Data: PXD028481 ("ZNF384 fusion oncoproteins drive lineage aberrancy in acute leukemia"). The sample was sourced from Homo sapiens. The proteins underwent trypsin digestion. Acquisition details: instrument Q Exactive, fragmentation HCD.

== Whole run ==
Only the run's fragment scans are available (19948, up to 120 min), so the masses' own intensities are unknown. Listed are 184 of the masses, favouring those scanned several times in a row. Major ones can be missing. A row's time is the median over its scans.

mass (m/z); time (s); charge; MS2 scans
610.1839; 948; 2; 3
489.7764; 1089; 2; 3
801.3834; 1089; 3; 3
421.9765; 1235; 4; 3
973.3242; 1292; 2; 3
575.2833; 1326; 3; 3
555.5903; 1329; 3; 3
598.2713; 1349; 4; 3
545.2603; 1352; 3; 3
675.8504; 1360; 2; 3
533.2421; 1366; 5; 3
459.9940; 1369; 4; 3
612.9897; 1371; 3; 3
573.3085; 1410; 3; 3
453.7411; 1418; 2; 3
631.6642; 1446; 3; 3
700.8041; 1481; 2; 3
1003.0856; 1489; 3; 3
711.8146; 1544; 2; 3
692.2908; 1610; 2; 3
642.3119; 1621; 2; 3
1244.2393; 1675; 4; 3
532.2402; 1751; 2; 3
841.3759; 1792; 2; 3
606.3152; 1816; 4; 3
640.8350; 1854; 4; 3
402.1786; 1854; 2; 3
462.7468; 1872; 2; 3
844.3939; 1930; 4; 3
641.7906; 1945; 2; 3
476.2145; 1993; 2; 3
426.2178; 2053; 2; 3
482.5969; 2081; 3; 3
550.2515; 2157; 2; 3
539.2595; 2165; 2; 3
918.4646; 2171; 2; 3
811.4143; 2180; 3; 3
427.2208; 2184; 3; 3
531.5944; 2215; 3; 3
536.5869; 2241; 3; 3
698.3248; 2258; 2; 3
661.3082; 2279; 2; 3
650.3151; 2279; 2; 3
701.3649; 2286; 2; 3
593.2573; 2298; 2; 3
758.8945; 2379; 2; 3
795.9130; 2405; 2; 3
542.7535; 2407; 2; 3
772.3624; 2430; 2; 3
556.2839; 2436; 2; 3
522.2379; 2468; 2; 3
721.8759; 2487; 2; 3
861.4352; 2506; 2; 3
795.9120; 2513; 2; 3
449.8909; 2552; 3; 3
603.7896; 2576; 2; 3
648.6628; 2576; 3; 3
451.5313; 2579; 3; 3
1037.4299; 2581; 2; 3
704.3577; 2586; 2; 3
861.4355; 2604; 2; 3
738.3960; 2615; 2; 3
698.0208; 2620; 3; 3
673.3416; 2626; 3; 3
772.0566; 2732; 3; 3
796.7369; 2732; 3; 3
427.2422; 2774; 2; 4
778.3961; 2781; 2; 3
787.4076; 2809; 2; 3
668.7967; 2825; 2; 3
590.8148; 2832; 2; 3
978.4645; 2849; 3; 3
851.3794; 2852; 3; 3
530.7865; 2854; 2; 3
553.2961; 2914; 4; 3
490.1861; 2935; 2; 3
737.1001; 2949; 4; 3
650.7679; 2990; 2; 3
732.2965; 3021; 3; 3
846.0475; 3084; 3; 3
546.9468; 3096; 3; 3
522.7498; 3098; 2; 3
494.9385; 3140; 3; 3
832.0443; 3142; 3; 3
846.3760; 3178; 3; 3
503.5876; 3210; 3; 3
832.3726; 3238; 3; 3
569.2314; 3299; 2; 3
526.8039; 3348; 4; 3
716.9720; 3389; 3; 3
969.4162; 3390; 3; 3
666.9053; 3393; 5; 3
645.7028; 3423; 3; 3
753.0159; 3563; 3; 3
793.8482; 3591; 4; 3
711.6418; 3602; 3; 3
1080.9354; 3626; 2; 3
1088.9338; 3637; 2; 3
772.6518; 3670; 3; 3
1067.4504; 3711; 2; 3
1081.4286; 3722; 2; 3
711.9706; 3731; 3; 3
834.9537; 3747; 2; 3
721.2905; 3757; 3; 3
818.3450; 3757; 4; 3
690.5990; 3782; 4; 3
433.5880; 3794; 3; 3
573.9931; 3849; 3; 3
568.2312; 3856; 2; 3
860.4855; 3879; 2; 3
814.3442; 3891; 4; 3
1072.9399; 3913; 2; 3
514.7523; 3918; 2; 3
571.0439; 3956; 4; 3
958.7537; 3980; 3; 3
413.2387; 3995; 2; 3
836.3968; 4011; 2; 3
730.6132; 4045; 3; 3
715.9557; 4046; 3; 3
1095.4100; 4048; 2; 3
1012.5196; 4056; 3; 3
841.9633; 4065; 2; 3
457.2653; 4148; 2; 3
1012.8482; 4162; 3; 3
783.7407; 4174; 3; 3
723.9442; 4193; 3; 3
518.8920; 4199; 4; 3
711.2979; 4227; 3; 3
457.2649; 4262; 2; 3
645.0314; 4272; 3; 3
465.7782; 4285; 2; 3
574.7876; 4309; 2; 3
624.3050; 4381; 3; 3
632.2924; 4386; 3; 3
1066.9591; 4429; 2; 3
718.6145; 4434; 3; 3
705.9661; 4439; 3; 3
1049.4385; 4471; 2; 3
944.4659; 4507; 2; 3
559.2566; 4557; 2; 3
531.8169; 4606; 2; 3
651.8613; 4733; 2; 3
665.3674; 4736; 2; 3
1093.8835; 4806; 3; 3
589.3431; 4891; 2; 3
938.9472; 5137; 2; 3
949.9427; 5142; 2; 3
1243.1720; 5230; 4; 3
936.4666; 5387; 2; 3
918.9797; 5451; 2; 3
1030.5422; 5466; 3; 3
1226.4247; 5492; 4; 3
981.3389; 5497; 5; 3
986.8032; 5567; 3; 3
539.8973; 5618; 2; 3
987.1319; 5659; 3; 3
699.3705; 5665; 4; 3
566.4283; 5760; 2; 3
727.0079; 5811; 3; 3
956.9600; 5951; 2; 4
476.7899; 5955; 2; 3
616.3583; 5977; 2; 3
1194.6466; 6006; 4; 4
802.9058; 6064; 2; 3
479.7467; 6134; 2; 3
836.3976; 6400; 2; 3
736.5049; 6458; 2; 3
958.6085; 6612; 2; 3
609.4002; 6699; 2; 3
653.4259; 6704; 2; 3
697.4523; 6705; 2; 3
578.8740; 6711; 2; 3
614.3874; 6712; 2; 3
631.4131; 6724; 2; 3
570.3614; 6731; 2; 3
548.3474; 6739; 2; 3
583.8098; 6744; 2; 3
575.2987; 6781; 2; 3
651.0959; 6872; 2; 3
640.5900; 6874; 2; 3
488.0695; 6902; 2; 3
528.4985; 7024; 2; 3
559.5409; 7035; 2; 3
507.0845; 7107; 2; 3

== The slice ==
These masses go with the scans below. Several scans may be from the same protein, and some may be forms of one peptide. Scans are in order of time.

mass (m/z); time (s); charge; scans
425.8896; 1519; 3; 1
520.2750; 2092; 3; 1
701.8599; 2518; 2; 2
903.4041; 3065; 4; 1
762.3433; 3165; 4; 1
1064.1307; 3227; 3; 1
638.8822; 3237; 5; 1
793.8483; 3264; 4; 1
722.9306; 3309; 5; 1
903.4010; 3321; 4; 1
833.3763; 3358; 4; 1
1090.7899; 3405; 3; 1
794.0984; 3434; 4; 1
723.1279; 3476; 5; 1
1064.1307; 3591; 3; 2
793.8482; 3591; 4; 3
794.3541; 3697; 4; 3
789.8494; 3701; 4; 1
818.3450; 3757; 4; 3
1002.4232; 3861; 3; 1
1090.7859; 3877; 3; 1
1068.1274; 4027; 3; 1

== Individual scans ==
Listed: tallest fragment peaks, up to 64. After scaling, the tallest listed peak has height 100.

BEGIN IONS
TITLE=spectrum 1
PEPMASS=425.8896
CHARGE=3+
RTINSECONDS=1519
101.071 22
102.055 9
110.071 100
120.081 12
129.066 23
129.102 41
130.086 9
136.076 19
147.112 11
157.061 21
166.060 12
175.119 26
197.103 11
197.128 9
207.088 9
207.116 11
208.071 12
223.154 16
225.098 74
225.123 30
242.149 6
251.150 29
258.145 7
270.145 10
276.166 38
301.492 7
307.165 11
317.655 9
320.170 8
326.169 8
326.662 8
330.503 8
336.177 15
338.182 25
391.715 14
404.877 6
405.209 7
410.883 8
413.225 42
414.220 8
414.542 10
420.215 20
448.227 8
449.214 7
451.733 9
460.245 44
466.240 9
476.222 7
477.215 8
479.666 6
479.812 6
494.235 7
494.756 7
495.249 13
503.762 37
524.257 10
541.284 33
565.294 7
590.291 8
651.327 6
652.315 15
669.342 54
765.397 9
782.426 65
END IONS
Interpreted peaks: 101.071 is immonium Q, 110.071 is immonium H, 129.066 is a1, 157.061 is b1, 175.119 is y1, 197.103 is SH-28 internal, 207.088 is SH-18 internal, 207.116 is y3^2, 223.154 is HL-28 internal, 225.098 is SH internal, 242.149 is a2, 251.150 is HL internal, 270.145 is b2, 276.166 is y2, 307.165 is y7^3, 320.170 is LSH-18 internal, 326.169 is y5-18^2, 326.662 is y5-17^2, 336.177 is y8^3, 338.182 is LSH internal, 391.715 is y6^2, 413.225 is y3, 420.215 is precursor-17^3, 451.733 is y7-17^2, 460.245 is y7^2, 466.240 is a4, 476.222 is b4-18, 494.235 is b4, 494.756 is y8-18^2, 495.249 is y8-17^2, 503.762 is y8^2, 524.257 is y4-17, 541.284 is y4, 590.291 is b5-17, 651.327 is y5-18, 652.315 is y5-17, 669.342 is y5, 765.397 is y6-17, 782.426 is y6
Peptide: (+27.99)-QLSHLQQHTR
How sure: 0.85

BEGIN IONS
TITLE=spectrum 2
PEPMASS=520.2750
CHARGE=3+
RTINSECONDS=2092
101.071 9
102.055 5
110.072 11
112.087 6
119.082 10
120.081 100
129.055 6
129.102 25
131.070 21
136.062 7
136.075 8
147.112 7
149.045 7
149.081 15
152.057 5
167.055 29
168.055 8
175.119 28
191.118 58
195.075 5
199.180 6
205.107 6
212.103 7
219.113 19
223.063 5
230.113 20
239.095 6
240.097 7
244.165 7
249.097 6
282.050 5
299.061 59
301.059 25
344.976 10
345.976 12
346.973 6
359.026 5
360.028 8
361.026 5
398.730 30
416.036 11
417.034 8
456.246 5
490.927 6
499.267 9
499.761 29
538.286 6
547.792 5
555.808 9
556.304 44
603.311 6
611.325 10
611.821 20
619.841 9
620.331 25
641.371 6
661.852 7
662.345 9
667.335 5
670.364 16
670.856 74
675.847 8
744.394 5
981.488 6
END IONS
Interpreted peaks: 101.071 is immonium Q, 110.072 is immonium H, 112.087 is immonium R-17, 120.081 is immonium F, 175.119 is y1, 191.118 is a2, 212.103 is TQ-18 internal, 219.113 is b2, 230.113 is TQ internal, 398.730 is y6^2, 456.246 is y7^2, 499.761 is y8^2, 538.286 is y4-17, 547.792 is y9-17^2, 556.304 is y9^2, 611.325 is y10-18^2, 611.821 is y10-17^2, 620.331 is y10^2, 661.852 is y11-18^2, 662.345 is y11-17^2, 670.856 is y11^2, 744.394 is y12^2, 981.488 is y8-17
Peptide: AFTQLSN(+0.98)LQSHRR
How sure: 0.95

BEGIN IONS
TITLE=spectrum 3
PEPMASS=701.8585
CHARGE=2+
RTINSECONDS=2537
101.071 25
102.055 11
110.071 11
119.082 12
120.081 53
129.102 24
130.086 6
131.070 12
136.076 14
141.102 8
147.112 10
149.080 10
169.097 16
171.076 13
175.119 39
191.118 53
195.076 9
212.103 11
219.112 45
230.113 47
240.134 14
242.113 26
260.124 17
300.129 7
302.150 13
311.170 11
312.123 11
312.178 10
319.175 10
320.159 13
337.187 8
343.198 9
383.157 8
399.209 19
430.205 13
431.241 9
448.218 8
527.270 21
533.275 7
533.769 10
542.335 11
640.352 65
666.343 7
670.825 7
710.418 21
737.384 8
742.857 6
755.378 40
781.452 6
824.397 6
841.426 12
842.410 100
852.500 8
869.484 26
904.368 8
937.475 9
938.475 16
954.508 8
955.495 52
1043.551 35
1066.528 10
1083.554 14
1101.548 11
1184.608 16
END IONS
Compared with scan 2, the neutral mass is about 156.10 Da lighter. Shared peaks include that scan's b2 and y1. Shifted by that mass, divided by the ion's charge: scan 2's y12^2 to 666.343 (y11^2 here).
Interpreted peaks: 101.071 is immonium Q, 110.071 is immonium H, 120.081 is immonium F, 175.119 is y1, 191.118 is a2, 212.103 is TQ-18 internal, 219.112 is b2, 230.113 is TQ internal, 302.150 is b3-18, 312.178 is y2, 320.159 is b3, 343.198 is TQL internal, 399.209 is y3, 430.205 is b4-18, 448.218 is b4, 527.270 is y4, 533.275 is y9-18^2, 533.769 is y9-17^2, 640.352 is y5, 666.343 is y11^2, 755.378 is y6, 824.397 is y7-18, 842.410 is y7, 938.475 is y8-17, 955.495 is y8, 1066.528 is y9-17, 1083.554 is y9, 1184.608 is y10
Peptide: AFTQLSN(+0.98)LQSHR
How sure: 0.99

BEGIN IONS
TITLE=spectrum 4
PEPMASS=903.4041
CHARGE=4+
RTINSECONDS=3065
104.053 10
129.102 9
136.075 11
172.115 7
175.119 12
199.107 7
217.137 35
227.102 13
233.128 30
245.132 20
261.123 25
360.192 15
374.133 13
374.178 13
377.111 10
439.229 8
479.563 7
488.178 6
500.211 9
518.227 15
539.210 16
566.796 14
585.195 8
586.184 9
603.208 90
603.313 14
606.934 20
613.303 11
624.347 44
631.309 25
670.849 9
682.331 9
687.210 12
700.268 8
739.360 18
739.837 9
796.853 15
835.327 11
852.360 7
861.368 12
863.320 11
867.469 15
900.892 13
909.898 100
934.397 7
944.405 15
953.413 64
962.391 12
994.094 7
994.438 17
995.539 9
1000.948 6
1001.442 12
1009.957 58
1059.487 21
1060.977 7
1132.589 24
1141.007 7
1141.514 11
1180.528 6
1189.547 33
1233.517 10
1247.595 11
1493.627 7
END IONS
Interpreted peaks: 104.053 is immonium M, 136.075 is immonium Y, 175.119 is y1, 199.107 is PE-28 internal, 217.137 is a2, 227.102 is PE internal, 233.128 is PY-28 internal, 245.132 is b2, 261.123 is PY internal, 360.192 is PYV internal, 374.178 is b3, 377.111 is M(+15.99)ND internal, 439.229 is y3, 488.178 is PEM(+15.99)N internal, 500.211 is b5-18, 518.227 is b5, 566.796 is y9^2, 603.208 is PEM(+15.99)ND internal, 603.313 is a6, 606.934 is y15^3, 613.303 is b6-18, 624.347 is y5, 631.309 is b6, 687.210 is PEDDDD internal, 796.853 is y13^2, 852.360 is y14-18^2, 861.368 is y14^2, 867.469 is y7, 900.892 is y15-18^2, 909.898 is y15^2, 944.405 is y16-18^2, 953.413 is y16^2, 994.094 is y25^3, 995.539 is y8, 1000.948 is y17-18^2, 1001.442 is y17-17^2, 1009.957 is y17^2, 1059.487 is y18^2, 1132.589 is y9, 1141.007 is y19^2, 1141.514 is y19^2 M+1, 1180.528 is y20-18^2, 1189.547 is y20^2, 1233.517 is b11, 1247.595 is y10, 1493.627 is b13
Peptide: MLESGLPEM(+15.99)NDPYVLSPEDDDDHQKDGKTYR
How sure: 0.99

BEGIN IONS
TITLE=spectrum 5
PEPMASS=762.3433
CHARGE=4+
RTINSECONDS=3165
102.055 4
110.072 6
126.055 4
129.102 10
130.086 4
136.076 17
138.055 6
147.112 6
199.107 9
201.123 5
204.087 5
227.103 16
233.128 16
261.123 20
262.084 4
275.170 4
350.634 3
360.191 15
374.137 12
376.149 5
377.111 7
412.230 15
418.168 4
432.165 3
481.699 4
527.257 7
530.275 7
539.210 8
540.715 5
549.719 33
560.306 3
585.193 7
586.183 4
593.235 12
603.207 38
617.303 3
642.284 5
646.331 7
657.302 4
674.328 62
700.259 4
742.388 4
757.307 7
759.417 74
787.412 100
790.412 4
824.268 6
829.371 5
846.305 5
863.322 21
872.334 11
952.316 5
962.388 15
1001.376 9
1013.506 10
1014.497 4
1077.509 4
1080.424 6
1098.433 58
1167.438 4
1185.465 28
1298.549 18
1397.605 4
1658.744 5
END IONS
Interpreted peaks: 102.055 is immonium E, 110.072 is immonium H, 129.102 is y1-18, 130.086 is y1-17, 136.076 is immonium Y, 147.112 is y1, 199.107 is PE-28 internal, 201.123 is b3^2, 227.103 is PE internal, 233.128 is PY-28 internal, 261.123 is PY internal, 262.084 is M(+15.99)N internal, 275.170 is y2, 360.191 is PYV internal, 374.137 is PEM(+15.99) internal, 376.149 is DPY internal, 377.111 is M(+15.99)ND internal, 412.230 is y3, 527.257 is y4, 530.275 is b4, 540.715 is y9-18^2, 549.719 is y9^2, 560.306 is PYVLS internal, 593.235 is y10^2, 603.207 is PEM(+15.99)ND internal, 617.303 is b5, 642.284 is y5, 646.331 is a6, 657.302 is b6-17, 674.328 is b6, 700.259 is PEM(+15.99)NDP internal, 757.307 is y6, 759.417 is a7, 787.412 is b7, 829.371 is y14^2, 872.334 is y7, 1001.376 is y8, 1013.506 is b9, 1080.424 is y9-18, 1098.433 is y9, 1185.465 is y10, 1298.549 is y11, 1397.605 is y12
Peptide: RMLESGLPEM(+15.99)NDPYVLSPEDDDDHQK
How sure: 0.99

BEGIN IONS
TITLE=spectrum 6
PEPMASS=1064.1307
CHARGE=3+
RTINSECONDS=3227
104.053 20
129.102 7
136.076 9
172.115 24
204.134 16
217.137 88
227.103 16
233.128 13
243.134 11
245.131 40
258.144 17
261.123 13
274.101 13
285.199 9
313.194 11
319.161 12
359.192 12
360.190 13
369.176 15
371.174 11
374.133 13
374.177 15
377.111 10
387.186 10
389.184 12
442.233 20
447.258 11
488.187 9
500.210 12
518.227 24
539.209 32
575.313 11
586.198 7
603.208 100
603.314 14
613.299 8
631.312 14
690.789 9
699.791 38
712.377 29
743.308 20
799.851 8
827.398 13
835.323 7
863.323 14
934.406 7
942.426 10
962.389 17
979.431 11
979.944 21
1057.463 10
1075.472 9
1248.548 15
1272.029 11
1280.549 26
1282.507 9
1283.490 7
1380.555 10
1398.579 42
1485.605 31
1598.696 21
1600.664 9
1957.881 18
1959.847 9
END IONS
Relative to scan 4, this peptide measures about 420.22 Da lighter. Shared peaks include that scan's b2, b3, b5 and b6. Moved by the same mass, divided by the ion's charge: scan 4's y5 to 204.134 (y2 here), y7 to 447.258 (y4 here), y8 to 575.313 (y5 here), y9 to 712.377 (y6 here), y15^2 to 699.791 (y12^2 here).
Interpreted peaks: 104.053 is immonium M, 129.102 is y1-18, 136.076 is immonium Y, 204.134 is y2, 217.137 is a2, 227.103 is PE internal, 233.128 is PY-28 internal, 243.134 is LE internal, 245.131 is b2, 258.144 is SGL internal, 261.123 is PY internal, 274.101 is ESG internal, 319.161 is y3, 360.190 is PYV internal, 374.177 is b3, 377.111 is M(+15.99)ND internal, 387.186 is LESG internal, 447.258 is y4, 500.210 is b5-18, 518.227 is b5, 575.313 is y5, 603.208 is PEM(+15.99)ND internal, 603.314 is a6, 613.299 is b6-18, 631.312 is b6, 690.789 is y12-18^2, 699.791 is y12^2, 712.377 is y6, 743.308 is y13^2, 799.851 is y14^2, 827.398 is y7, 942.426 is y8, 979.431 is y17^2, 1057.463 is y9, 1248.548 is y22-64^2, 1272.029 is y22-17^2, 1280.549 is y22^2, 1380.555 is y12-18, 1398.579 is y12, 1485.605 is y13, 1598.696 is y14, 1957.881 is y17
Peptide: MLESGLPEM(+15.99)NDPYVLSPEDDDDHQKDGK
How sure: 0.99

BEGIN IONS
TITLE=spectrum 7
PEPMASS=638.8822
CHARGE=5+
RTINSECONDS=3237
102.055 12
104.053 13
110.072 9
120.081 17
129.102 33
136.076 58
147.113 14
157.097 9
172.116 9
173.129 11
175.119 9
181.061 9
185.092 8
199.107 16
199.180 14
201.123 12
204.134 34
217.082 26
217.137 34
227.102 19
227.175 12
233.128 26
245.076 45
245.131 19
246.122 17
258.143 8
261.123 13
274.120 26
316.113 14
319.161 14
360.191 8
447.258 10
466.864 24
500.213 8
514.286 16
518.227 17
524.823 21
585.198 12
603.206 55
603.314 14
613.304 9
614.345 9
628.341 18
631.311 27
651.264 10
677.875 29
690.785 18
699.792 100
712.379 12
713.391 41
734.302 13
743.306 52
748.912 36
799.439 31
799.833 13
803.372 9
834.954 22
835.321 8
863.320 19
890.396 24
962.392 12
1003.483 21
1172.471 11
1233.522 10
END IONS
The same neutral mass as scan 6, at another charge and at about the same time. The peaks in common include that scan's b5, b6, y2, y3, y4, y6, y12^2 and y13^2.
Interpreted peaks: 102.055 is immonium E, 104.053 is immonium M, 110.072 is immonium H, 129.102 is y1-18, 136.076 is immonium Y, 147.113 is y1, 204.134 is y2, 217.137 is a2, 245.131 is b2, 258.143 is SGL internal, 319.161 is y3, 360.191 is PYV internal, 447.258 is y4, 466.864 is y12^3, 500.213 is b5-18, 518.227 is b5, 603.206 is PEM(+15.99)ND internal, 603.314 is a6, 613.304 is b6-18, 631.311 is b6, 651.264 is y11^2, 690.785 is y12-18^2, 699.792 is y12^2, 712.379 is y6, 734.302 is y13-18^2, 743.306 is y13^2, 1172.471 is y10, 1233.522 is b11
Peptide: MLESGLPEM(+15.99)NDPYVLSPEDDDDHQKDGK
How sure: 0.90

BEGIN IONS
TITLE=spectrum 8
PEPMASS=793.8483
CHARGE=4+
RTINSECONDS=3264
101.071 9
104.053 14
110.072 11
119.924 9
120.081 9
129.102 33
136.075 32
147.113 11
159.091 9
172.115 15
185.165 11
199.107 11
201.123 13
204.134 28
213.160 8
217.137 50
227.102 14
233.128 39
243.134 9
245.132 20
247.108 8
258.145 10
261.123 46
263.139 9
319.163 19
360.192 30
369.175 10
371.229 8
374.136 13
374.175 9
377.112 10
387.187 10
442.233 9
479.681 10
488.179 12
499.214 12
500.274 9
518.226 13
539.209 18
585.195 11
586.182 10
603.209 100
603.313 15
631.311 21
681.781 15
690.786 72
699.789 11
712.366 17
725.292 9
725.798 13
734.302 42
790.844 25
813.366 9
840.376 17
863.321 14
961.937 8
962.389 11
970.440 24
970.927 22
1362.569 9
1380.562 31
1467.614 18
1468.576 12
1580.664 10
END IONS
Interpreted peaks: 101.071 is immonium Q, 104.053 is immonium M, 110.072 is immonium H, 129.102 is y1-18, 136.075 is immonium Y, 147.113 is y1, 185.165 is VL-28 internal, 199.107 is PE-28 internal, 201.123 is LS internal, 204.134 is y2, 213.160 is VL internal, 217.137 is a2, 227.102 is PE internal, 233.128 is PY-28 internal, 243.134 is LE internal, 245.132 is b2, 258.145 is SGL internal, 261.123 is PY internal, 263.139 is YV internal, 319.163 is y3, 360.192 is PYV internal, 374.136 is PEM(+15.99) internal, 374.175 is b3, 377.112 is M(+15.99)ND internal, 387.187 is LESG internal, 488.179 is PEM(+15.99)N internal, 518.226 is b5, 603.209 is PEM(+15.99)ND internal, 603.313 is a6, 631.311 is b6, 681.781 is y12-18^2, 690.786 is y12^2, 712.366 is y6, 725.292 is y13-18^2, 725.798 is y13-17^2, 734.302 is y13^2, 790.844 is y14^2, 840.376 is y15^2, 970.440 is y17^2, 1362.569 is y12-18, 1380.562 is y12, 1467.614 is y13, 1580.664 is y14
Peptide: MLESGLPEM(+15.99)NDPYVLSPED(-18.01)DDDHQKDGK
How sure: 0.10
Next best: MLESGLPEM(+15.99)NDPYVLSPEDDD(-18.01)DHQKDGK (prob. 0.10); MLESGLPEM(+15.99)NDPYVLSPEDDDD(-18.01)HQKDGK (prob. 0.10); MLESGLPEM(+15.99)NDPYVLSPEDD(-18.01)DDHQKDGK (prob. 0.10)
Too few site-determining ions to place the modification firmly.

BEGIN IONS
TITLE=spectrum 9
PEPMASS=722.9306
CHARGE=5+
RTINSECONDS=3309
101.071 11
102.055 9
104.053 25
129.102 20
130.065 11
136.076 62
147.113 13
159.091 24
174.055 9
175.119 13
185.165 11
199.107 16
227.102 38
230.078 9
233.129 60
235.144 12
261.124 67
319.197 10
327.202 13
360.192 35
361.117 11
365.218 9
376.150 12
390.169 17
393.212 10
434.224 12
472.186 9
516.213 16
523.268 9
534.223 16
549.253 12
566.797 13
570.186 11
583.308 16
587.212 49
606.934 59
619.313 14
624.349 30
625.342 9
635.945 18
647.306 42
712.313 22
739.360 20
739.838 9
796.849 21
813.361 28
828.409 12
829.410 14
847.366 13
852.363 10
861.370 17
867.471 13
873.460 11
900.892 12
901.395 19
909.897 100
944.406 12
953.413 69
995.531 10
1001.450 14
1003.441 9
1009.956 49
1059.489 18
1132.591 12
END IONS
Same neutral mass as scan 4, at another charge, but 4 min later. A modification may sit on another residue here, which would move the fragments between the two sites. Recurring here: that scan's y9^2, y13^2, y14^2, y15^2, y15^3, y16^2, y17^2 and y18^2.
Interpreted peaks: 101.071 is immonium Q, 102.055 is immonium E, 104.053 is immonium M, 136.076 is immonium Y, 175.119 is y1, 199.107 is PE-28 internal, 227.102 is PE internal, 230.078 is ND internal, 233.129 is a2, 261.124 is b2, 360.192 is PYV internal, 361.117 is MND internal, 376.150 is DPY internal, 390.169 is b3, 393.212 is KTY internal, 472.186 is PEMN internal, 516.213 is b5-18, 534.223 is b5, 566.797 is y9^2, 583.308 is b6-64, 587.212 is PEMND internal, 606.934 is y15^3, 619.313 is a6, 624.349 is y5, 635.945 is y16^3, 647.306 is b6, 796.849 is y13^2, 852.363 is y14-18^2, 861.370 is y14^2, 867.471 is y7, 900.892 is y15-18^2, 901.395 is y15-18^2 M+1, 909.897 is y15^2, 944.406 is y16-18^2, 953.413 is y16^2, 995.531 is y8, 1001.450 is y17-17^2, 1009.956 is y17^2, 1059.489 is y18^2, 1132.591 is y9
Peptide: M(+15.99)LESGLPEMNDPYVLSPEDDDDHQKDGKTYR
How sure: 0.90

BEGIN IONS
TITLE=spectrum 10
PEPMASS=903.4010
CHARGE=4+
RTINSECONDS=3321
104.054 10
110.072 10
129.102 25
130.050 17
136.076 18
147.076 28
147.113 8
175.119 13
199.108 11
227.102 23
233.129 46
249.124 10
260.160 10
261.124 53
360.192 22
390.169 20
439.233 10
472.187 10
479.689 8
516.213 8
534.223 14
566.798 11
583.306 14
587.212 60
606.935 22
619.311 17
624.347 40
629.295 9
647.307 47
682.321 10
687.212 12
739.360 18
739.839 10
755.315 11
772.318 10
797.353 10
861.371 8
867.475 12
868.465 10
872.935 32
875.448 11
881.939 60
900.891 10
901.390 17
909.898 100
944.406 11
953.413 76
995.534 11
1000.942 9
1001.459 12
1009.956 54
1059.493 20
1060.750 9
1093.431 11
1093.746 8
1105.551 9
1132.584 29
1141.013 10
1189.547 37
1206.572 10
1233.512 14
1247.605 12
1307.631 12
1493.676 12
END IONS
The same precursor as scan 4, but 4 min later. A modification may sit on another residue here, which would move the fragments between the two sites. Recurring here: scan 4's y14^2, y15^2, y15^3, y16^2, y17^2, y18^2, y19^2 and y20^2.
Interpreted peaks: 104.054 is immonium M, 110.072 is immonium H, 136.076 is immonium Y, 175.119 is y1, 199.108 is PE-28 internal, 227.102 is PE internal, 233.129 is a2, 261.124 is b2, 360.192 is PYV internal, 390.169 is b3, 439.233 is y3, 472.187 is PEMN internal, 516.213 is b5-18, 534.223 is b5, 566.798 is y9^2, 583.306 is b6-64, 587.212 is PEMND internal, 606.935 is y15^3, 619.311 is a6, 624.347 is y5, 629.295 is b6-18, 647.307 is b6, 687.212 is PEDDDD internal, 861.371 is y14^2, 867.475 is y7, 900.891 is y15-18^2, 901.390 is y15-17^2, 909.898 is y15^2, 944.406 is y16-18^2, 953.413 is y16^2, 995.534 is y8, 1000.942 is y17-18^2, 1009.956 is y17^2, 1059.493 is y18^2, 1132.584 is y9, 1141.013 is y19^2, 1189.547 is y20^2, 1233.512 is b11, 1247.605 is y10
Peptide: M(+15.99)LESGLPEMNDPYVLSPEDDDDHQKDGKTYR
How sure: 0.99

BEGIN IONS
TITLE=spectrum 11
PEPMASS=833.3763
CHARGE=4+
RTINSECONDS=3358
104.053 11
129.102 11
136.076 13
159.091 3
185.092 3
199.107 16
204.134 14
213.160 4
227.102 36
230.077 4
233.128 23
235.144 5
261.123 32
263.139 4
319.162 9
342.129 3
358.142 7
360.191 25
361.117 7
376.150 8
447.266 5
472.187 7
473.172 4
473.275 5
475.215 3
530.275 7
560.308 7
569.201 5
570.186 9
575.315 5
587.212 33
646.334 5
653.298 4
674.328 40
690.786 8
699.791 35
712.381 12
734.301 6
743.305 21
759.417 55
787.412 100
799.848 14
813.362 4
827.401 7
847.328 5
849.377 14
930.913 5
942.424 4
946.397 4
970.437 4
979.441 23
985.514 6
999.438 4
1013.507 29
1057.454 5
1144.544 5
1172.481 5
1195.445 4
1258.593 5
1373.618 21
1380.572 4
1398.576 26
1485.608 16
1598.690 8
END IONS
Relative to scan 7, this peptide measures about 140.10 Da heavier. Recurring here: that scan's y2, y3, y10, y12^2 and y13^2. Moved by the same mass: scan 7's b11 to 1373.618 (b12 here).
Interpreted peaks: 104.053 is immonium M, 129.102 is y1-18, 136.076 is immonium Y, 185.092 is SP internal, 199.107 is PE-28 internal, 204.134 is y2, 213.160 is VL internal, 227.102 is PE internal, 230.077 is ND internal, 233.128 is PY-28 internal, 235.144 is YV-28 internal, 261.123 is PY internal, 263.139 is YV internal, 319.162 is y3, 342.129 is PED internal, 358.142 is PEM internal, 360.191 is PYV internal, 361.117 is MND internal, 376.150 is DPY internal, 472.187 is PEMN internal, 473.275 is PYVL internal, 475.215 is DPYV internal, 530.275 is b4, 560.308 is PYVLS internal, 575.315 is y5, 587.212 is PEMND internal, 646.334 is a6, 653.298 is y17^3, 674.328 is b6, 690.786 is y12-18^2, 699.791 is y12^2, 734.301 is y13-18^2, 743.305 is y13^2, 759.417 is a7, 787.412 is b7, 799.848 is y14^2, 827.401 is y7, 849.377 is y15^2, 930.913 is y16^2, 942.424 is y8, 970.437 is y17-18^2, 979.441 is y17^2, 985.514 is a9, 1013.507 is b9, 1057.454 is y9, 1144.544 is b10, 1172.481 is y10, 1258.593 is b11, 1373.618 is b12, 1380.572 is y12-18, 1398.576 is y12, 1485.608 is y13, 1598.690 is y14
Peptide: RMLESGLPEMNDPYVLSPEDDDDHQKDGK
How sure: 0.99

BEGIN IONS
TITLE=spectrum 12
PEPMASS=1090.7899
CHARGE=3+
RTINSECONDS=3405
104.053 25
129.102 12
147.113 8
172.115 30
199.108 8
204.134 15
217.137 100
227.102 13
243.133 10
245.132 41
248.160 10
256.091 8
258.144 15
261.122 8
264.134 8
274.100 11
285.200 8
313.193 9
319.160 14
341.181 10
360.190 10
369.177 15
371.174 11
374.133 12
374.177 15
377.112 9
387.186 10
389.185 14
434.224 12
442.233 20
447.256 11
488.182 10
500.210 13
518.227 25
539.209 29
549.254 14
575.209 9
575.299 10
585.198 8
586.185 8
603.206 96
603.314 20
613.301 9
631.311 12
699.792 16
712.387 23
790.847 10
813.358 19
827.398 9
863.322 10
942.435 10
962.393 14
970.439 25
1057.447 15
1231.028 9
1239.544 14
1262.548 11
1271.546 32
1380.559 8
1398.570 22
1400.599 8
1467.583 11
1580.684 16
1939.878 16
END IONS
Compared with scan 7, the neutral mass is about 79.97 Da heavier. Recurring here: scan 7's b2, b5, b6, y1, y2, y3, y4 and y12^2.
Interpreted peaks: 104.053 is immonium M, 129.102 is y1-18, 147.113 is y1, 199.108 is PE-28 internal, 204.134 is y2, 217.137 is a2, 227.102 is PE internal, 243.133 is LE internal, 245.132 is b2, 258.144 is SGL internal, 261.122 is PY internal, 319.160 is y3, 360.190 is PYV internal, 374.177 is b3, 377.112 is M(+15.99)ND internal, 387.186 is LESG internal, 447.256 is y4, 488.182 is PEM(+15.99)N internal, 500.210 is b5-18, 518.227 is b5, 603.206 is PEM(+15.99)ND internal, 603.314 is a6, 613.301 is b6-18, 631.311 is b6, 699.792 is y12^2, 790.847 is y14-98^2, 827.398 is y7, 942.435 is y8, 962.393 is y16-17^2, 970.439 is y17-98^2, 1057.447 is y9, 1271.546 is y22-98^2, 1380.559 is y12-18, 1398.570 is y12, 1467.583 is y13-98, 1580.684 is y14-98, 1939.878 is y17-98
Peptide: MLESGLPEM(+15.99)NDPYVLS(+79.97)PEDDDDHQKDGK
How sure: 0.90
Next best: MLESGLP(+15.99)EMNDPYVLS(+79.97)PEDDDDHQKDGK (prob. 0.05)
Too few site-determining ions to place the modification firmly.

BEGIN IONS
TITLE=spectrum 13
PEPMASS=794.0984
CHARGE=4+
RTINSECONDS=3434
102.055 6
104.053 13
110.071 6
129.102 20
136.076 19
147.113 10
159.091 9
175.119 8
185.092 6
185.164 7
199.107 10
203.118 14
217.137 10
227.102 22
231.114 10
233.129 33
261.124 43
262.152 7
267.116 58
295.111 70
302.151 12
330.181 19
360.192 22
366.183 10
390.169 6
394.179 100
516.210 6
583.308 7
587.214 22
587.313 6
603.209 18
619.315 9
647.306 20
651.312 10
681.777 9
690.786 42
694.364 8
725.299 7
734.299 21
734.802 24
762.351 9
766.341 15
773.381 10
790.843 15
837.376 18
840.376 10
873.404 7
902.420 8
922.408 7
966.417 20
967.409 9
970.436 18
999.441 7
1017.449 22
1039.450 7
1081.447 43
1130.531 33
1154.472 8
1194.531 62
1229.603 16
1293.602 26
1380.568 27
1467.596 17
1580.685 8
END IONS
Interpreted peaks: 102.055 is immonium E, 104.053 is immonium M, 110.071 is immonium H, 129.102 is y1-18, 136.076 is immonium Y, 147.113 is y1, 233.129 is a2, 261.124 is b2, 360.192 is PYV internal, 390.169 is b3, 516.210 is b5-18, 583.308 is b6-64, 619.315 is a6, 647.306 is b6, 690.786 is y12-18^2, 694.364 is y6-18, 734.299 is y13-18^2, 734.802 is y13-17^2, 790.843 is y14-18^2, 840.376 is y15-18^2, 873.404 is b8, 922.408 is y16-17^2, 970.436 is y17-18^2, 1039.450 is y9-18, 1154.472 is y10-18, 1380.568 is y12-18, 1467.596 is y13-18, 1580.685 is y14-18
Peptide: M(+15.99)LESGLPEMN(-17.03)DPYVLSPEDDDDHQKDGK
How sure: 0.35

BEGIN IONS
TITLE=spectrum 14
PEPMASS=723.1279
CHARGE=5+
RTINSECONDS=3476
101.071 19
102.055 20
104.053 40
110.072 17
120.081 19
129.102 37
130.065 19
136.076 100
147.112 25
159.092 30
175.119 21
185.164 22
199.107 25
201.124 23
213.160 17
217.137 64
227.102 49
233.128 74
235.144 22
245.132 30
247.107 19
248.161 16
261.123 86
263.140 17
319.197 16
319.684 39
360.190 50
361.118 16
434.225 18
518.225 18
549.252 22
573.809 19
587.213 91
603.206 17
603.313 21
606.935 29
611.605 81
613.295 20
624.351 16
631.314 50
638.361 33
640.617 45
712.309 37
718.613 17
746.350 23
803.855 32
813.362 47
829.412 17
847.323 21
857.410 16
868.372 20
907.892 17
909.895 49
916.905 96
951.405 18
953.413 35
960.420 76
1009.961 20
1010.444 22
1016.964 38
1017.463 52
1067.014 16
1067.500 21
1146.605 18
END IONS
Interpreted peaks: 101.071 is immonium Q, 102.055 is immonium E, 104.053 is immonium M, 110.072 is immonium H, 136.076 is immonium Y, 175.119 is y1, 217.137 is a2, 245.132 is b2, 360.190 is PYV internal, 518.225 is b5, 603.206 is PEM(+15.99)ND internal, 606.935 is y15^3, 613.295 is b6-18, 624.351 is y5, 631.314 is b6, 829.412 is a8, 857.410 is b8, 909.895 is y15^2, 953.413 is y16^2, 1009.961 is y17^2
Peptide: MLESGLPEM(+15.99)NDPYVLSPEDDDDHQKDGKTYR at M+1
How sure: 0.75
Next best: MLESGLPEMNDP(+15.99)YVLSPEDDDDHQKDGKTYR at M+1 (prob. 0.10)
Too few site-determining ions to place the modification firmly.

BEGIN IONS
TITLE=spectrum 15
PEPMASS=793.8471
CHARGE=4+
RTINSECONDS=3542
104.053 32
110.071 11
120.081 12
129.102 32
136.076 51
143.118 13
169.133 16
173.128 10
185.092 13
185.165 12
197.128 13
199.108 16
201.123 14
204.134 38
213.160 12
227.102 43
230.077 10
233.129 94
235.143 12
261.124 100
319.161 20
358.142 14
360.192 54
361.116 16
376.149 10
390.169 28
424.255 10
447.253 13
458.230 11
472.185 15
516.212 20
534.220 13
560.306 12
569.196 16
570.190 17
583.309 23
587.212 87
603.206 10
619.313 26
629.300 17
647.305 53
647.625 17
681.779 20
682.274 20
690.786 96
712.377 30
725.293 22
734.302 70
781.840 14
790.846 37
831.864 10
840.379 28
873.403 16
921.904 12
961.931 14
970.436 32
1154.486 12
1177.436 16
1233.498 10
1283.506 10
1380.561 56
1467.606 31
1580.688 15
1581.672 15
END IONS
Interpreted peaks: 104.053 is immonium M, 110.071 is immonium H, 129.102 is y1-18, 136.076 is immonium Y, 173.128 is LS-28 internal, 185.092 is SP internal, 185.165 is VL-28 internal, 197.128 is b2-64, 199.108 is PE-28 internal, 201.123 is LS internal, 204.134 is y2, 213.160 is VL internal, 227.102 is PE internal, 230.077 is ND internal, 233.129 is a2, 261.124 is b2, 319.161 is y3, 358.142 is PEM internal, 360.192 is PYV internal, 361.116 is MND internal, 376.149 is DPY internal, 390.169 is b3, 447.253 is y4, 472.185 is PEMN internal, 516.212 is b5-18, 534.220 is b5, 560.306 is PYVLS internal, 583.309 is b6-64, 587.212 is PEMND internal, 619.313 is a6, 629.300 is b6-18, 647.305 is b6, 681.779 is y12-18^2, 682.274 is y12-17^2, 690.786 is y12^2, 712.377 is y6, 725.293 is y13-18^2, 734.302 is y13^2, 781.840 is y14-18^2, 790.846 is y14^2, 831.864 is y15-17^2, 840.379 is y15^2, 873.403 is b8, 921.904 is y16^2, 961.931 is y17-17^2, 970.436 is y17^2, 1154.486 is y10, 1233.498 is b11, 1283.506 is y11, 1380.561 is y12, 1467.606 is y13, 1580.688 is y14
Peptide: M(+15.99)LESGLPEMNDPYVLSPEDD(-18.01)DDHQKDGK
How sure: 0.20
Next best: M(+15.99)LESGLPEMNDPYVLSPEDDD(-18.01)DHQKDGK (prob. 0.20); M(+15.99)LESGLPEMNDPYVLSPEDDDD(-18.01)HQKDGK (prob. 0.20); M(+15.99)LESGLPEMNDPYVLSPED(-18.01)DDDHQKDGK (prob. 0.20)
Too few site-determining ions to place the modification firmly.

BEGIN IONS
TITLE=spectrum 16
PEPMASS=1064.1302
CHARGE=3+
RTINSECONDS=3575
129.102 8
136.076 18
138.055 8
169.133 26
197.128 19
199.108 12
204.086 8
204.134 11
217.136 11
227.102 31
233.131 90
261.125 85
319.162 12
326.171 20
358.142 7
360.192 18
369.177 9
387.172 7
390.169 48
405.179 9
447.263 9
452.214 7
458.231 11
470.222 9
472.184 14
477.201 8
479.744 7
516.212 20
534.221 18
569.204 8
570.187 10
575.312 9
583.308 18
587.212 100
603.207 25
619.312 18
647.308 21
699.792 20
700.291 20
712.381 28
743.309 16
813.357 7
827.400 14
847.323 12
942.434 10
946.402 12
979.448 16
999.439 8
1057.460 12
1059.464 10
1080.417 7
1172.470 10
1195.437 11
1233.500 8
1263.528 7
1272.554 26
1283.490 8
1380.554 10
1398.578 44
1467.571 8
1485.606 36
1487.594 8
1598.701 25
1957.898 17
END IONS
Same precursor as scan 6, but 6 min later. A modification may sit on another residue here, which would move the fragments between the two sites. The peaks in common include that scan's y9, y12, y12^2, y13, y13^2, y14, y17 and y17^2.
Interpreted peaks: 129.102 is y1-18, 136.076 is immonium Y, 197.128 is b2-64, 199.108 is PE-28 internal, 204.134 is y2, 227.102 is PE internal, 233.131 is a2, 261.125 is b2, 319.162 is y3, 326.171 is b3-64, 358.142 is PEM internal, 360.192 is PYV internal, 390.169 is b3, 447.263 is y4, 470.222 is b5-64, 472.184 is PEMN internal, 477.201 is b4, 516.212 is b5-18, 534.221 is b5, 575.312 is y5, 583.308 is b6-64, 587.212 is PEMND internal, 619.312 is a6, 647.308 is b6, 699.792 is y12^2, 700.291 is y12^2 M+1, 712.381 is y6, 743.309 is y13^2, 827.400 is y7, 942.434 is y8, 979.448 is y17^2, 1057.460 is y9, 1172.470 is y10, 1233.500 is b11, 1263.528 is y22-18^2, 1272.554 is y22^2, 1283.490 is y11-18, 1380.554 is y12-18, 1398.578 is y12, 1467.571 is y13-18, 1485.606 is y13, 1598.701 is y14, 1957.898 is y17
Peptide: M(+15.99)LESGLPEMNDPYVLSPEDDDDHQKDGK
How sure: 0.99

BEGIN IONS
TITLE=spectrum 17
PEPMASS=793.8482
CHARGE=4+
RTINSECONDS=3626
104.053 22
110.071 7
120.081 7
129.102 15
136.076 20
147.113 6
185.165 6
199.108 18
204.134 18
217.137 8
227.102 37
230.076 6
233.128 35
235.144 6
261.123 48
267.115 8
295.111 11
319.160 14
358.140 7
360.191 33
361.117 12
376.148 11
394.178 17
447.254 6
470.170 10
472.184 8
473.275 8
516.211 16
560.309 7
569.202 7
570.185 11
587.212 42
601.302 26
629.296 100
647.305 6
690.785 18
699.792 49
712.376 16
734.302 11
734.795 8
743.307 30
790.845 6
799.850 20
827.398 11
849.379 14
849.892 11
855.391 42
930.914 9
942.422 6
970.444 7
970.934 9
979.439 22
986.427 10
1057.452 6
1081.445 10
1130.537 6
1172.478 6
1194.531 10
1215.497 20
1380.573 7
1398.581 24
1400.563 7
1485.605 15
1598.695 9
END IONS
Interpreted peaks: 104.053 is immonium M, 110.071 is immonium H, 129.102 is y1-18, 136.076 is immonium Y, 147.113 is y1, 199.108 is PE-28 internal, 204.134 is y2, 227.102 is PE internal, 230.076 is ND internal, 233.128 is a2, 261.123 is b2, 319.160 is y3, 360.191 is PYV internal, 361.117 is MND internal, 376.148 is DPY internal, 447.254 is y4, 473.275 is PYVL internal, 516.211 is b5-18, 560.309 is PYVLS internal, 569.202 is PE(-18.01)MND internal, 629.296 is b6-18, 647.305 is b6, 690.785 is y12-18^2, 699.792 is y12^2, 712.376 is y6, 734.302 is y13-18^2, 734.795 is y13-17^2, 743.307 is y13^2, 790.845 is y14-18^2, 799.850 is y14^2, 827.398 is y7, 849.379 is y15^2, 855.391 is b8, 930.914 is y16^2, 942.422 is y8, 970.444 is y17-18^2, 970.934 is y17-17^2, 979.439 is y17^2, 986.427 is b9, 1057.452 is y9, 1172.478 is y10, 1215.497 is b11, 1380.573 is y12-18, 1398.581 is y12, 1485.605 is y13, 1598.695 is y14
Peptide: M(+15.99)LESGLPE(-18.01)MNDPYVLSPEDDDDHQKDGK
How sure: 0.45
Next best: M(+15.99)LESGLPEMND(-18.01)PYVLSPEDDDDHQKDGK (prob. 0.30); M(+15.99)LE(-18.01)SGLPEMNDPYVLSPEDDDDHQKDGK (prob. 0.10)
Too few site-determining ions to place the modification firmly.

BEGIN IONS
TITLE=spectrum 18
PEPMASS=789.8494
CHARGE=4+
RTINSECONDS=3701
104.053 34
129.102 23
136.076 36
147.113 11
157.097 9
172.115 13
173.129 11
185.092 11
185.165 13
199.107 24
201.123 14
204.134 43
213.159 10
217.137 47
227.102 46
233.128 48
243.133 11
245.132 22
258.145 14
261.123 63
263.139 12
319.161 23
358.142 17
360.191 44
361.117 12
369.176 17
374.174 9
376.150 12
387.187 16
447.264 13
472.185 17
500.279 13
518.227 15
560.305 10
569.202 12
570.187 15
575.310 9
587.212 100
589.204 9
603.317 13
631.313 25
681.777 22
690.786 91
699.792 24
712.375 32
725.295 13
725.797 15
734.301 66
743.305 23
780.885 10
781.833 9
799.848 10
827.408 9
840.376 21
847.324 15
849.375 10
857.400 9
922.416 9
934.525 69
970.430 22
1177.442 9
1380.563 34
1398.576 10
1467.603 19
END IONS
Interpreted peaks: nothing assigned
Peptide: no confident match

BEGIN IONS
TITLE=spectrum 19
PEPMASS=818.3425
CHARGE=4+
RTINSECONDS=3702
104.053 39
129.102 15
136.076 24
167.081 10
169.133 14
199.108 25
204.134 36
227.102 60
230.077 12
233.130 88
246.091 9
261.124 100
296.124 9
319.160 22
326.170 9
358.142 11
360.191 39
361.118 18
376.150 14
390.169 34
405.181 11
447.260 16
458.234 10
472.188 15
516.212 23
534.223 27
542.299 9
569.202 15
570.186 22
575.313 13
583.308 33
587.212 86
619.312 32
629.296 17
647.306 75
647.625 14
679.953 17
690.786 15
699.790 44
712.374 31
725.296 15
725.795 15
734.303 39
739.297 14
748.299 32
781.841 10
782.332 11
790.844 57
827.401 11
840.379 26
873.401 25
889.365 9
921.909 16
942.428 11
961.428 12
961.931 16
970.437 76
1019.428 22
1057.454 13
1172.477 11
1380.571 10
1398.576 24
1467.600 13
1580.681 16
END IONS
The same neutral mass as scan 12, at another charge, but 5 min later. A modification may sit on another residue here, which would move the fragments between the two sites. Shared peaks include that scan's y2, y3, y4, y7, y8, y9, y12 and y12^2.
Interpreted peaks: 104.053 is immonium M, 129.102 is y1-18, 136.076 is immonium Y, 199.108 is PE-28 internal, 204.134 is y2, 227.102 is PE internal, 230.077 is ND internal, 233.130 is a2, 246.091 is MN internal, 261.124 is b2, 319.160 is y3, 326.170 is b3-64, 358.142 is PEM internal, 360.191 is PYV internal, 361.118 is MND internal, 376.150 is DPY internal, 390.169 is b3, 447.260 is y4, 472.188 is PEMN internal, 516.212 is b5-18, 534.223 is b5, 575.313 is y5, 583.308 is b6-64, 587.212 is PEMND internal, 619.312 is a6, 629.296 is b6-18, 647.306 is b6, 679.953 is y17^3, 690.786 is y12-18^2, 699.790 is y12^2, 712.374 is y6, 734.303 is y13-98^2, 790.844 is y14-98^2, 827.401 is y7, 840.379 is y15-98^2, 873.401 is b8, 889.365 is y15^2, 921.909 is y16-98^2, 942.428 is y8, 970.437 is y17-98^2, 1019.428 is y17^2, 1057.454 is y9, 1172.477 is y10, 1380.571 is y12-18, 1398.576 is y12, 1467.600 is y13-98, 1580.681 is y14-98
Peptide: M(+15.99)LESGLPEMNDPYVLS(+79.97)PEDDDDHQKDGK
How sure: 0.99

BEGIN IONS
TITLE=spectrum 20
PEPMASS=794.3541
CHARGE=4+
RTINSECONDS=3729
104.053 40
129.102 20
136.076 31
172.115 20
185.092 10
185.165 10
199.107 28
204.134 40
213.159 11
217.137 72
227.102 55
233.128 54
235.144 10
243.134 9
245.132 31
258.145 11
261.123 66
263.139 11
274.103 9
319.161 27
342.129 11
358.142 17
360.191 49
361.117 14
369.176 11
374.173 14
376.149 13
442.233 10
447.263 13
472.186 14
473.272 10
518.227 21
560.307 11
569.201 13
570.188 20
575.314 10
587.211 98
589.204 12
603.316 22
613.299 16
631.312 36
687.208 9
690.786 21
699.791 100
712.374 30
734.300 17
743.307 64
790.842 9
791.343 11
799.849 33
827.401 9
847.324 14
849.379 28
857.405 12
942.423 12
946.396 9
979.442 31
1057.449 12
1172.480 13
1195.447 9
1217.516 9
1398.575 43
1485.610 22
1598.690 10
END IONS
Against scan 16, the neutral mass is about 15.98 Da lighter. Shared peaks include that scan's y9, y10, y12, y12^2, y13, y13^2, y14 and y17^2. Moved by the same mass: that scan's b5 to 518.227, b6 to 631.312, b11 to 1217.516.
Interpreted peaks: 104.053 is immonium M, 129.102 is y1-18, 136.076 is immonium Y, 185.092 is SP internal, 185.165 is VL-28 internal, 199.107 is PE-28 internal, 204.134 is y2, 213.159 is VL internal, 217.137 is a2, 227.102 is PE internal, 233.128 is PY-28 internal, 235.144 is YV-28 internal, 243.134 is LE internal, 245.132 is b2, 258.145 is SGL internal, 261.123 is PY internal, 263.139 is YV internal, 274.103 is ESG internal, 319.161 is y3, 342.129 is PED internal, 358.142 is PEM internal, 360.191 is PYV internal, 361.117 is MND internal, 374.173 is b3, 376.149 is DPY internal, 472.186 is PEMN internal, 473.272 is PYVL internal, 518.227 is b5, 560.307 is PYVLS internal, 575.314 is y5, 587.211 is PEMND internal, 603.316 is a6, 613.299 is b6-18, 631.312 is b6, 687.208 is PEDDDD internal, 690.786 is y12-18^2, 699.791 is y12^2, 712.374 is y6, 734.300 is y13-18^2, 743.307 is y13^2, 790.842 is y14-18^2, 791.343 is y14-17^2, 799.849 is y14^2, 827.401 is y7, 849.379 is y15^2, 857.405 is b8, 942.423 is y8, 979.442 is y17^2, 1057.449 is y9, 1172.480 is y10, 1217.516 is b11, 1398.575 is y12, 1485.610 is y13, 1598.690 is y14
Peptide: MLESGLPEMNDPYVLSPEDDDDHQKDGK
How sure: 0.99

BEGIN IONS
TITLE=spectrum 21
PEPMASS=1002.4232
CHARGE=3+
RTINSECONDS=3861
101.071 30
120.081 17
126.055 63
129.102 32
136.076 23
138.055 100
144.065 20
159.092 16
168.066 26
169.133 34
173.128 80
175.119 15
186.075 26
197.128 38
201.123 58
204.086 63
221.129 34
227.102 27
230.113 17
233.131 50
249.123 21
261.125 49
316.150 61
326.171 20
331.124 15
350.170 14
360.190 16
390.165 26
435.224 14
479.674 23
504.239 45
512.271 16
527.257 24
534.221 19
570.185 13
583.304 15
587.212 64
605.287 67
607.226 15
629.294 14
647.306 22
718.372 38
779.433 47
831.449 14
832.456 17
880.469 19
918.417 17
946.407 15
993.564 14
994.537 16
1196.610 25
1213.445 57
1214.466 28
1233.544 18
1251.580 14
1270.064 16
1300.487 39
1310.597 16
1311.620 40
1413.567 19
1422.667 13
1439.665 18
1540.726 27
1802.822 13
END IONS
Relative to scan 16, this peptide measures about 185.12 Da lighter. The peaks in common include that scan's b2, b3, b5 and b6. Shifted by that mass, divided by the ion's charge: that scan's y6 to 527.257 (y4 here), y12 to 1213.445 (y10 here), y12^2 to 607.226 (y10^2 here), y13 to 1300.487 (y11 here), y14 to 1413.567 (y12 here).
Interpreted peaks: 101.071 is immonium Q, 136.076 is immonium Y, 197.128 is b2-64, 233.131 is a2, 261.125 is b2, 326.171 is b3-64, 390.165 is b3, 527.257 is y4, 534.221 is b5, 583.304 is b6-64, 607.226 is y10^2, 629.294 is b6-18, 647.306 is b6, 1213.445 is y10, 1300.487 is y11, 1413.567 is y12
Peptide: M(+15.99)LESGLPEMNDPYVLSPEDDDDHQKD
How sure: 0.90

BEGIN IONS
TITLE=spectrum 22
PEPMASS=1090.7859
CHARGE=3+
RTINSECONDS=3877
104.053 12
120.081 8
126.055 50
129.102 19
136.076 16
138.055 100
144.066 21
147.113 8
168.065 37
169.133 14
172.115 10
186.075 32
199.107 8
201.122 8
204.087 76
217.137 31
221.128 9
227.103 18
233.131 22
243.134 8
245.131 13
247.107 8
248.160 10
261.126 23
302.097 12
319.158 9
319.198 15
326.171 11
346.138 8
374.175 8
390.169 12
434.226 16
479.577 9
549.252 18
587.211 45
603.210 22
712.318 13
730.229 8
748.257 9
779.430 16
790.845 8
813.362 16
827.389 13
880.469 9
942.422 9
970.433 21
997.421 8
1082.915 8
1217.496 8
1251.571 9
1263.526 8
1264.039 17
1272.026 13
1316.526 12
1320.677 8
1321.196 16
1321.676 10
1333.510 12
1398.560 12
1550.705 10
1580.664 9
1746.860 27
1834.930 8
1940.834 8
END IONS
The same neutral mass as scan 19, at another charge, but 3 min later. Shared peaks include scan 19's b2, b3, y3, y7, y8 and y12.
Interpreted peaks: 104.053 is immonium M, 129.102 is y1-18, 136.076 is immonium Y, 147.113 is y1, 233.131 is a2, 261.126 is b2, 319.158 is y3, 326.171 is b3-64, 390.169 is b3, 790.845 is y14-98^2, 827.389 is y7, 942.422 is y8, 970.433 is y17-98^2, 1263.526 is y22-98^2, 1398.560 is y12, 1580.664 is y14-98
Peptide: M(+15.99)LESGLPEMNDPYVLS(+79.97)PEDDDDHQKDGK
How sure: 0.60
Next best: MLESGLPEM(+15.99)NDPYVLS(+79.97)PEDDDDHQKDGK (prob. 0.25)
Too few site-determining ions to place the modification firmly.

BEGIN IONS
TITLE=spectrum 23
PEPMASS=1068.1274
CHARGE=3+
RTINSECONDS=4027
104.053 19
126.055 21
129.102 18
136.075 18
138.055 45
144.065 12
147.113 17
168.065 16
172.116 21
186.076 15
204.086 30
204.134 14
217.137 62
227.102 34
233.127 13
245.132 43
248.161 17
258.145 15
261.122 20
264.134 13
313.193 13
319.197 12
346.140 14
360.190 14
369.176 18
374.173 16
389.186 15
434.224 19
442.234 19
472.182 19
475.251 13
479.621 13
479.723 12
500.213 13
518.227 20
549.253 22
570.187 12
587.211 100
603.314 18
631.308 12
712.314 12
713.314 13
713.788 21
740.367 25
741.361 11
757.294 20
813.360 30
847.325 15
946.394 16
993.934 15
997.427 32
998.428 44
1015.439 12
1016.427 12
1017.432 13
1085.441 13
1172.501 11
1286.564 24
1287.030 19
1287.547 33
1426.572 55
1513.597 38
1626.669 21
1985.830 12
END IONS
Interpreted peaks: 104.053 is immonium M, 129.102 is y1-18, 136.075 is immonium Y, 147.113 is y1, 204.134 is y2, 217.137 is a2, 245.132 is b2, 258.145 is SGL internal, 360.190 is PYV internal, 374.173 is b3, 472.182 is PEMN internal, 475.251 is y4, 500.213 is b5-18, 518.227 is b5, 587.211 is PEMND internal, 603.314 is y5, 631.308 is b6, 713.788 is y12^2, 740.367 is y6, 757.294 is y13^2, 1085.441 is y9, 1426.572 is y12, 1513.597 is y13, 1626.669 is y14
Peptide: MLESGLPEMNDPYVLSPEDDDDHQK(+27.99)DGK
How sure: 0.40

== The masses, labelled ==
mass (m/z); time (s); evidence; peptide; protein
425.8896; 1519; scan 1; (+27.99)-QLSHLQQHTR; ZNF384 (or a close relative)
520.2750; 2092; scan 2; AFTQLSN(+0.98)LQSHRR; ZNF384
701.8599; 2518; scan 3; AFTQLSN(+0.98)LQSHR; ZNF384
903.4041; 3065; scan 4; MLESGLPEM(+15.99)NDPYVLSPEDDDDHQKDGKTYR; ZNF384
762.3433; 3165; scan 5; RMLESGLPEM(+15.99)NDPYVLSPEDDDDHQK; ZNF384
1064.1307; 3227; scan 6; MLESGLPEM(+15.99)NDPYVLSPEDDDDHQKDGK; ZNF384
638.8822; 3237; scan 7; MLESGLPEM(+15.99)NDPYVLSPEDDDDHQKDGK; ZNF384
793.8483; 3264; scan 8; MLESGLPEM(+15.99)NDPYVLSPED(-18.01)DDDHQKDGK (only a guess); ZNF384, if the peptide is right
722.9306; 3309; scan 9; M(+15.99)LESGLPEMNDPYVLSPEDDDDHQKDGKTYR; ZNF384
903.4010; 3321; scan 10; M(+15.99)LESGLPEMNDPYVLSPEDDDDHQKDGKTYR; ZNF384
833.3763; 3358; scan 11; RMLESGLPEMNDPYVLSPEDDDDHQKDGK; ZNF384
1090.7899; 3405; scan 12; MLESGLPEM(+15.99)NDPYVLS(+79.97)PEDDDDHQKDGK (site uncertain); ZNF384
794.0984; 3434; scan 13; M(+15.99)LESGLPEMN(-17.03)DPYVLSPEDDDDHQKDGK (only a guess); ZNF384, if the peptide is right
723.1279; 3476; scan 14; MLESGLPEM(+15.99)NDPYVLSPEDDDDHQKDGKTYR at M+1 (site uncertain); ZNF384
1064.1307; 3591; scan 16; M(+15.99)LESGLPEMNDPYVLSPEDDDDHQKDGK; ZNF384
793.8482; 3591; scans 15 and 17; M(+15.99)LESGLPE(-18.01)MNDPYVLSPEDDDDHQKDGK (site uncertain); ZNF384
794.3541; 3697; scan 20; MLESGLPEMNDPYVLSPEDDDDHQKDGK; ZNF384
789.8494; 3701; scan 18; unknown; -
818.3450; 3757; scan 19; M(+15.99)LESGLPEMNDPYVLS(+79.97)PEDDDDHQKDGK; ZNF384
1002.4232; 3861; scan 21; M(+15.99)LESGLPEMNDPYVLSPEDDDDHQKD; ZNF384
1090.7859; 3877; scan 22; M(+15.99)LESGLPEMNDPYVLS(+79.97)PEDDDDHQKDGK (site uncertain); ZNF384
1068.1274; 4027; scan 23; MLESGLPEMNDPYVLSPEDDDDHQK(+27.99)DGK (only a guess); ZNF384, if the peptide is right

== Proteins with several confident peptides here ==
- Scans 1, 2, 3, 4, 5, 6, 7, 9, 10, 11, 12, 14, 15, 16, 17, 19, 20, 21 and 22: 8 peptides of Zinc finger protein 384 (ZNF384, Q8TF68). These scans cover residues 198-229, 295-304 and 383-395 of its 577 residues. 1 of the peptides could also come from a close relative. Scans 8, 13 and 23 may belong here too.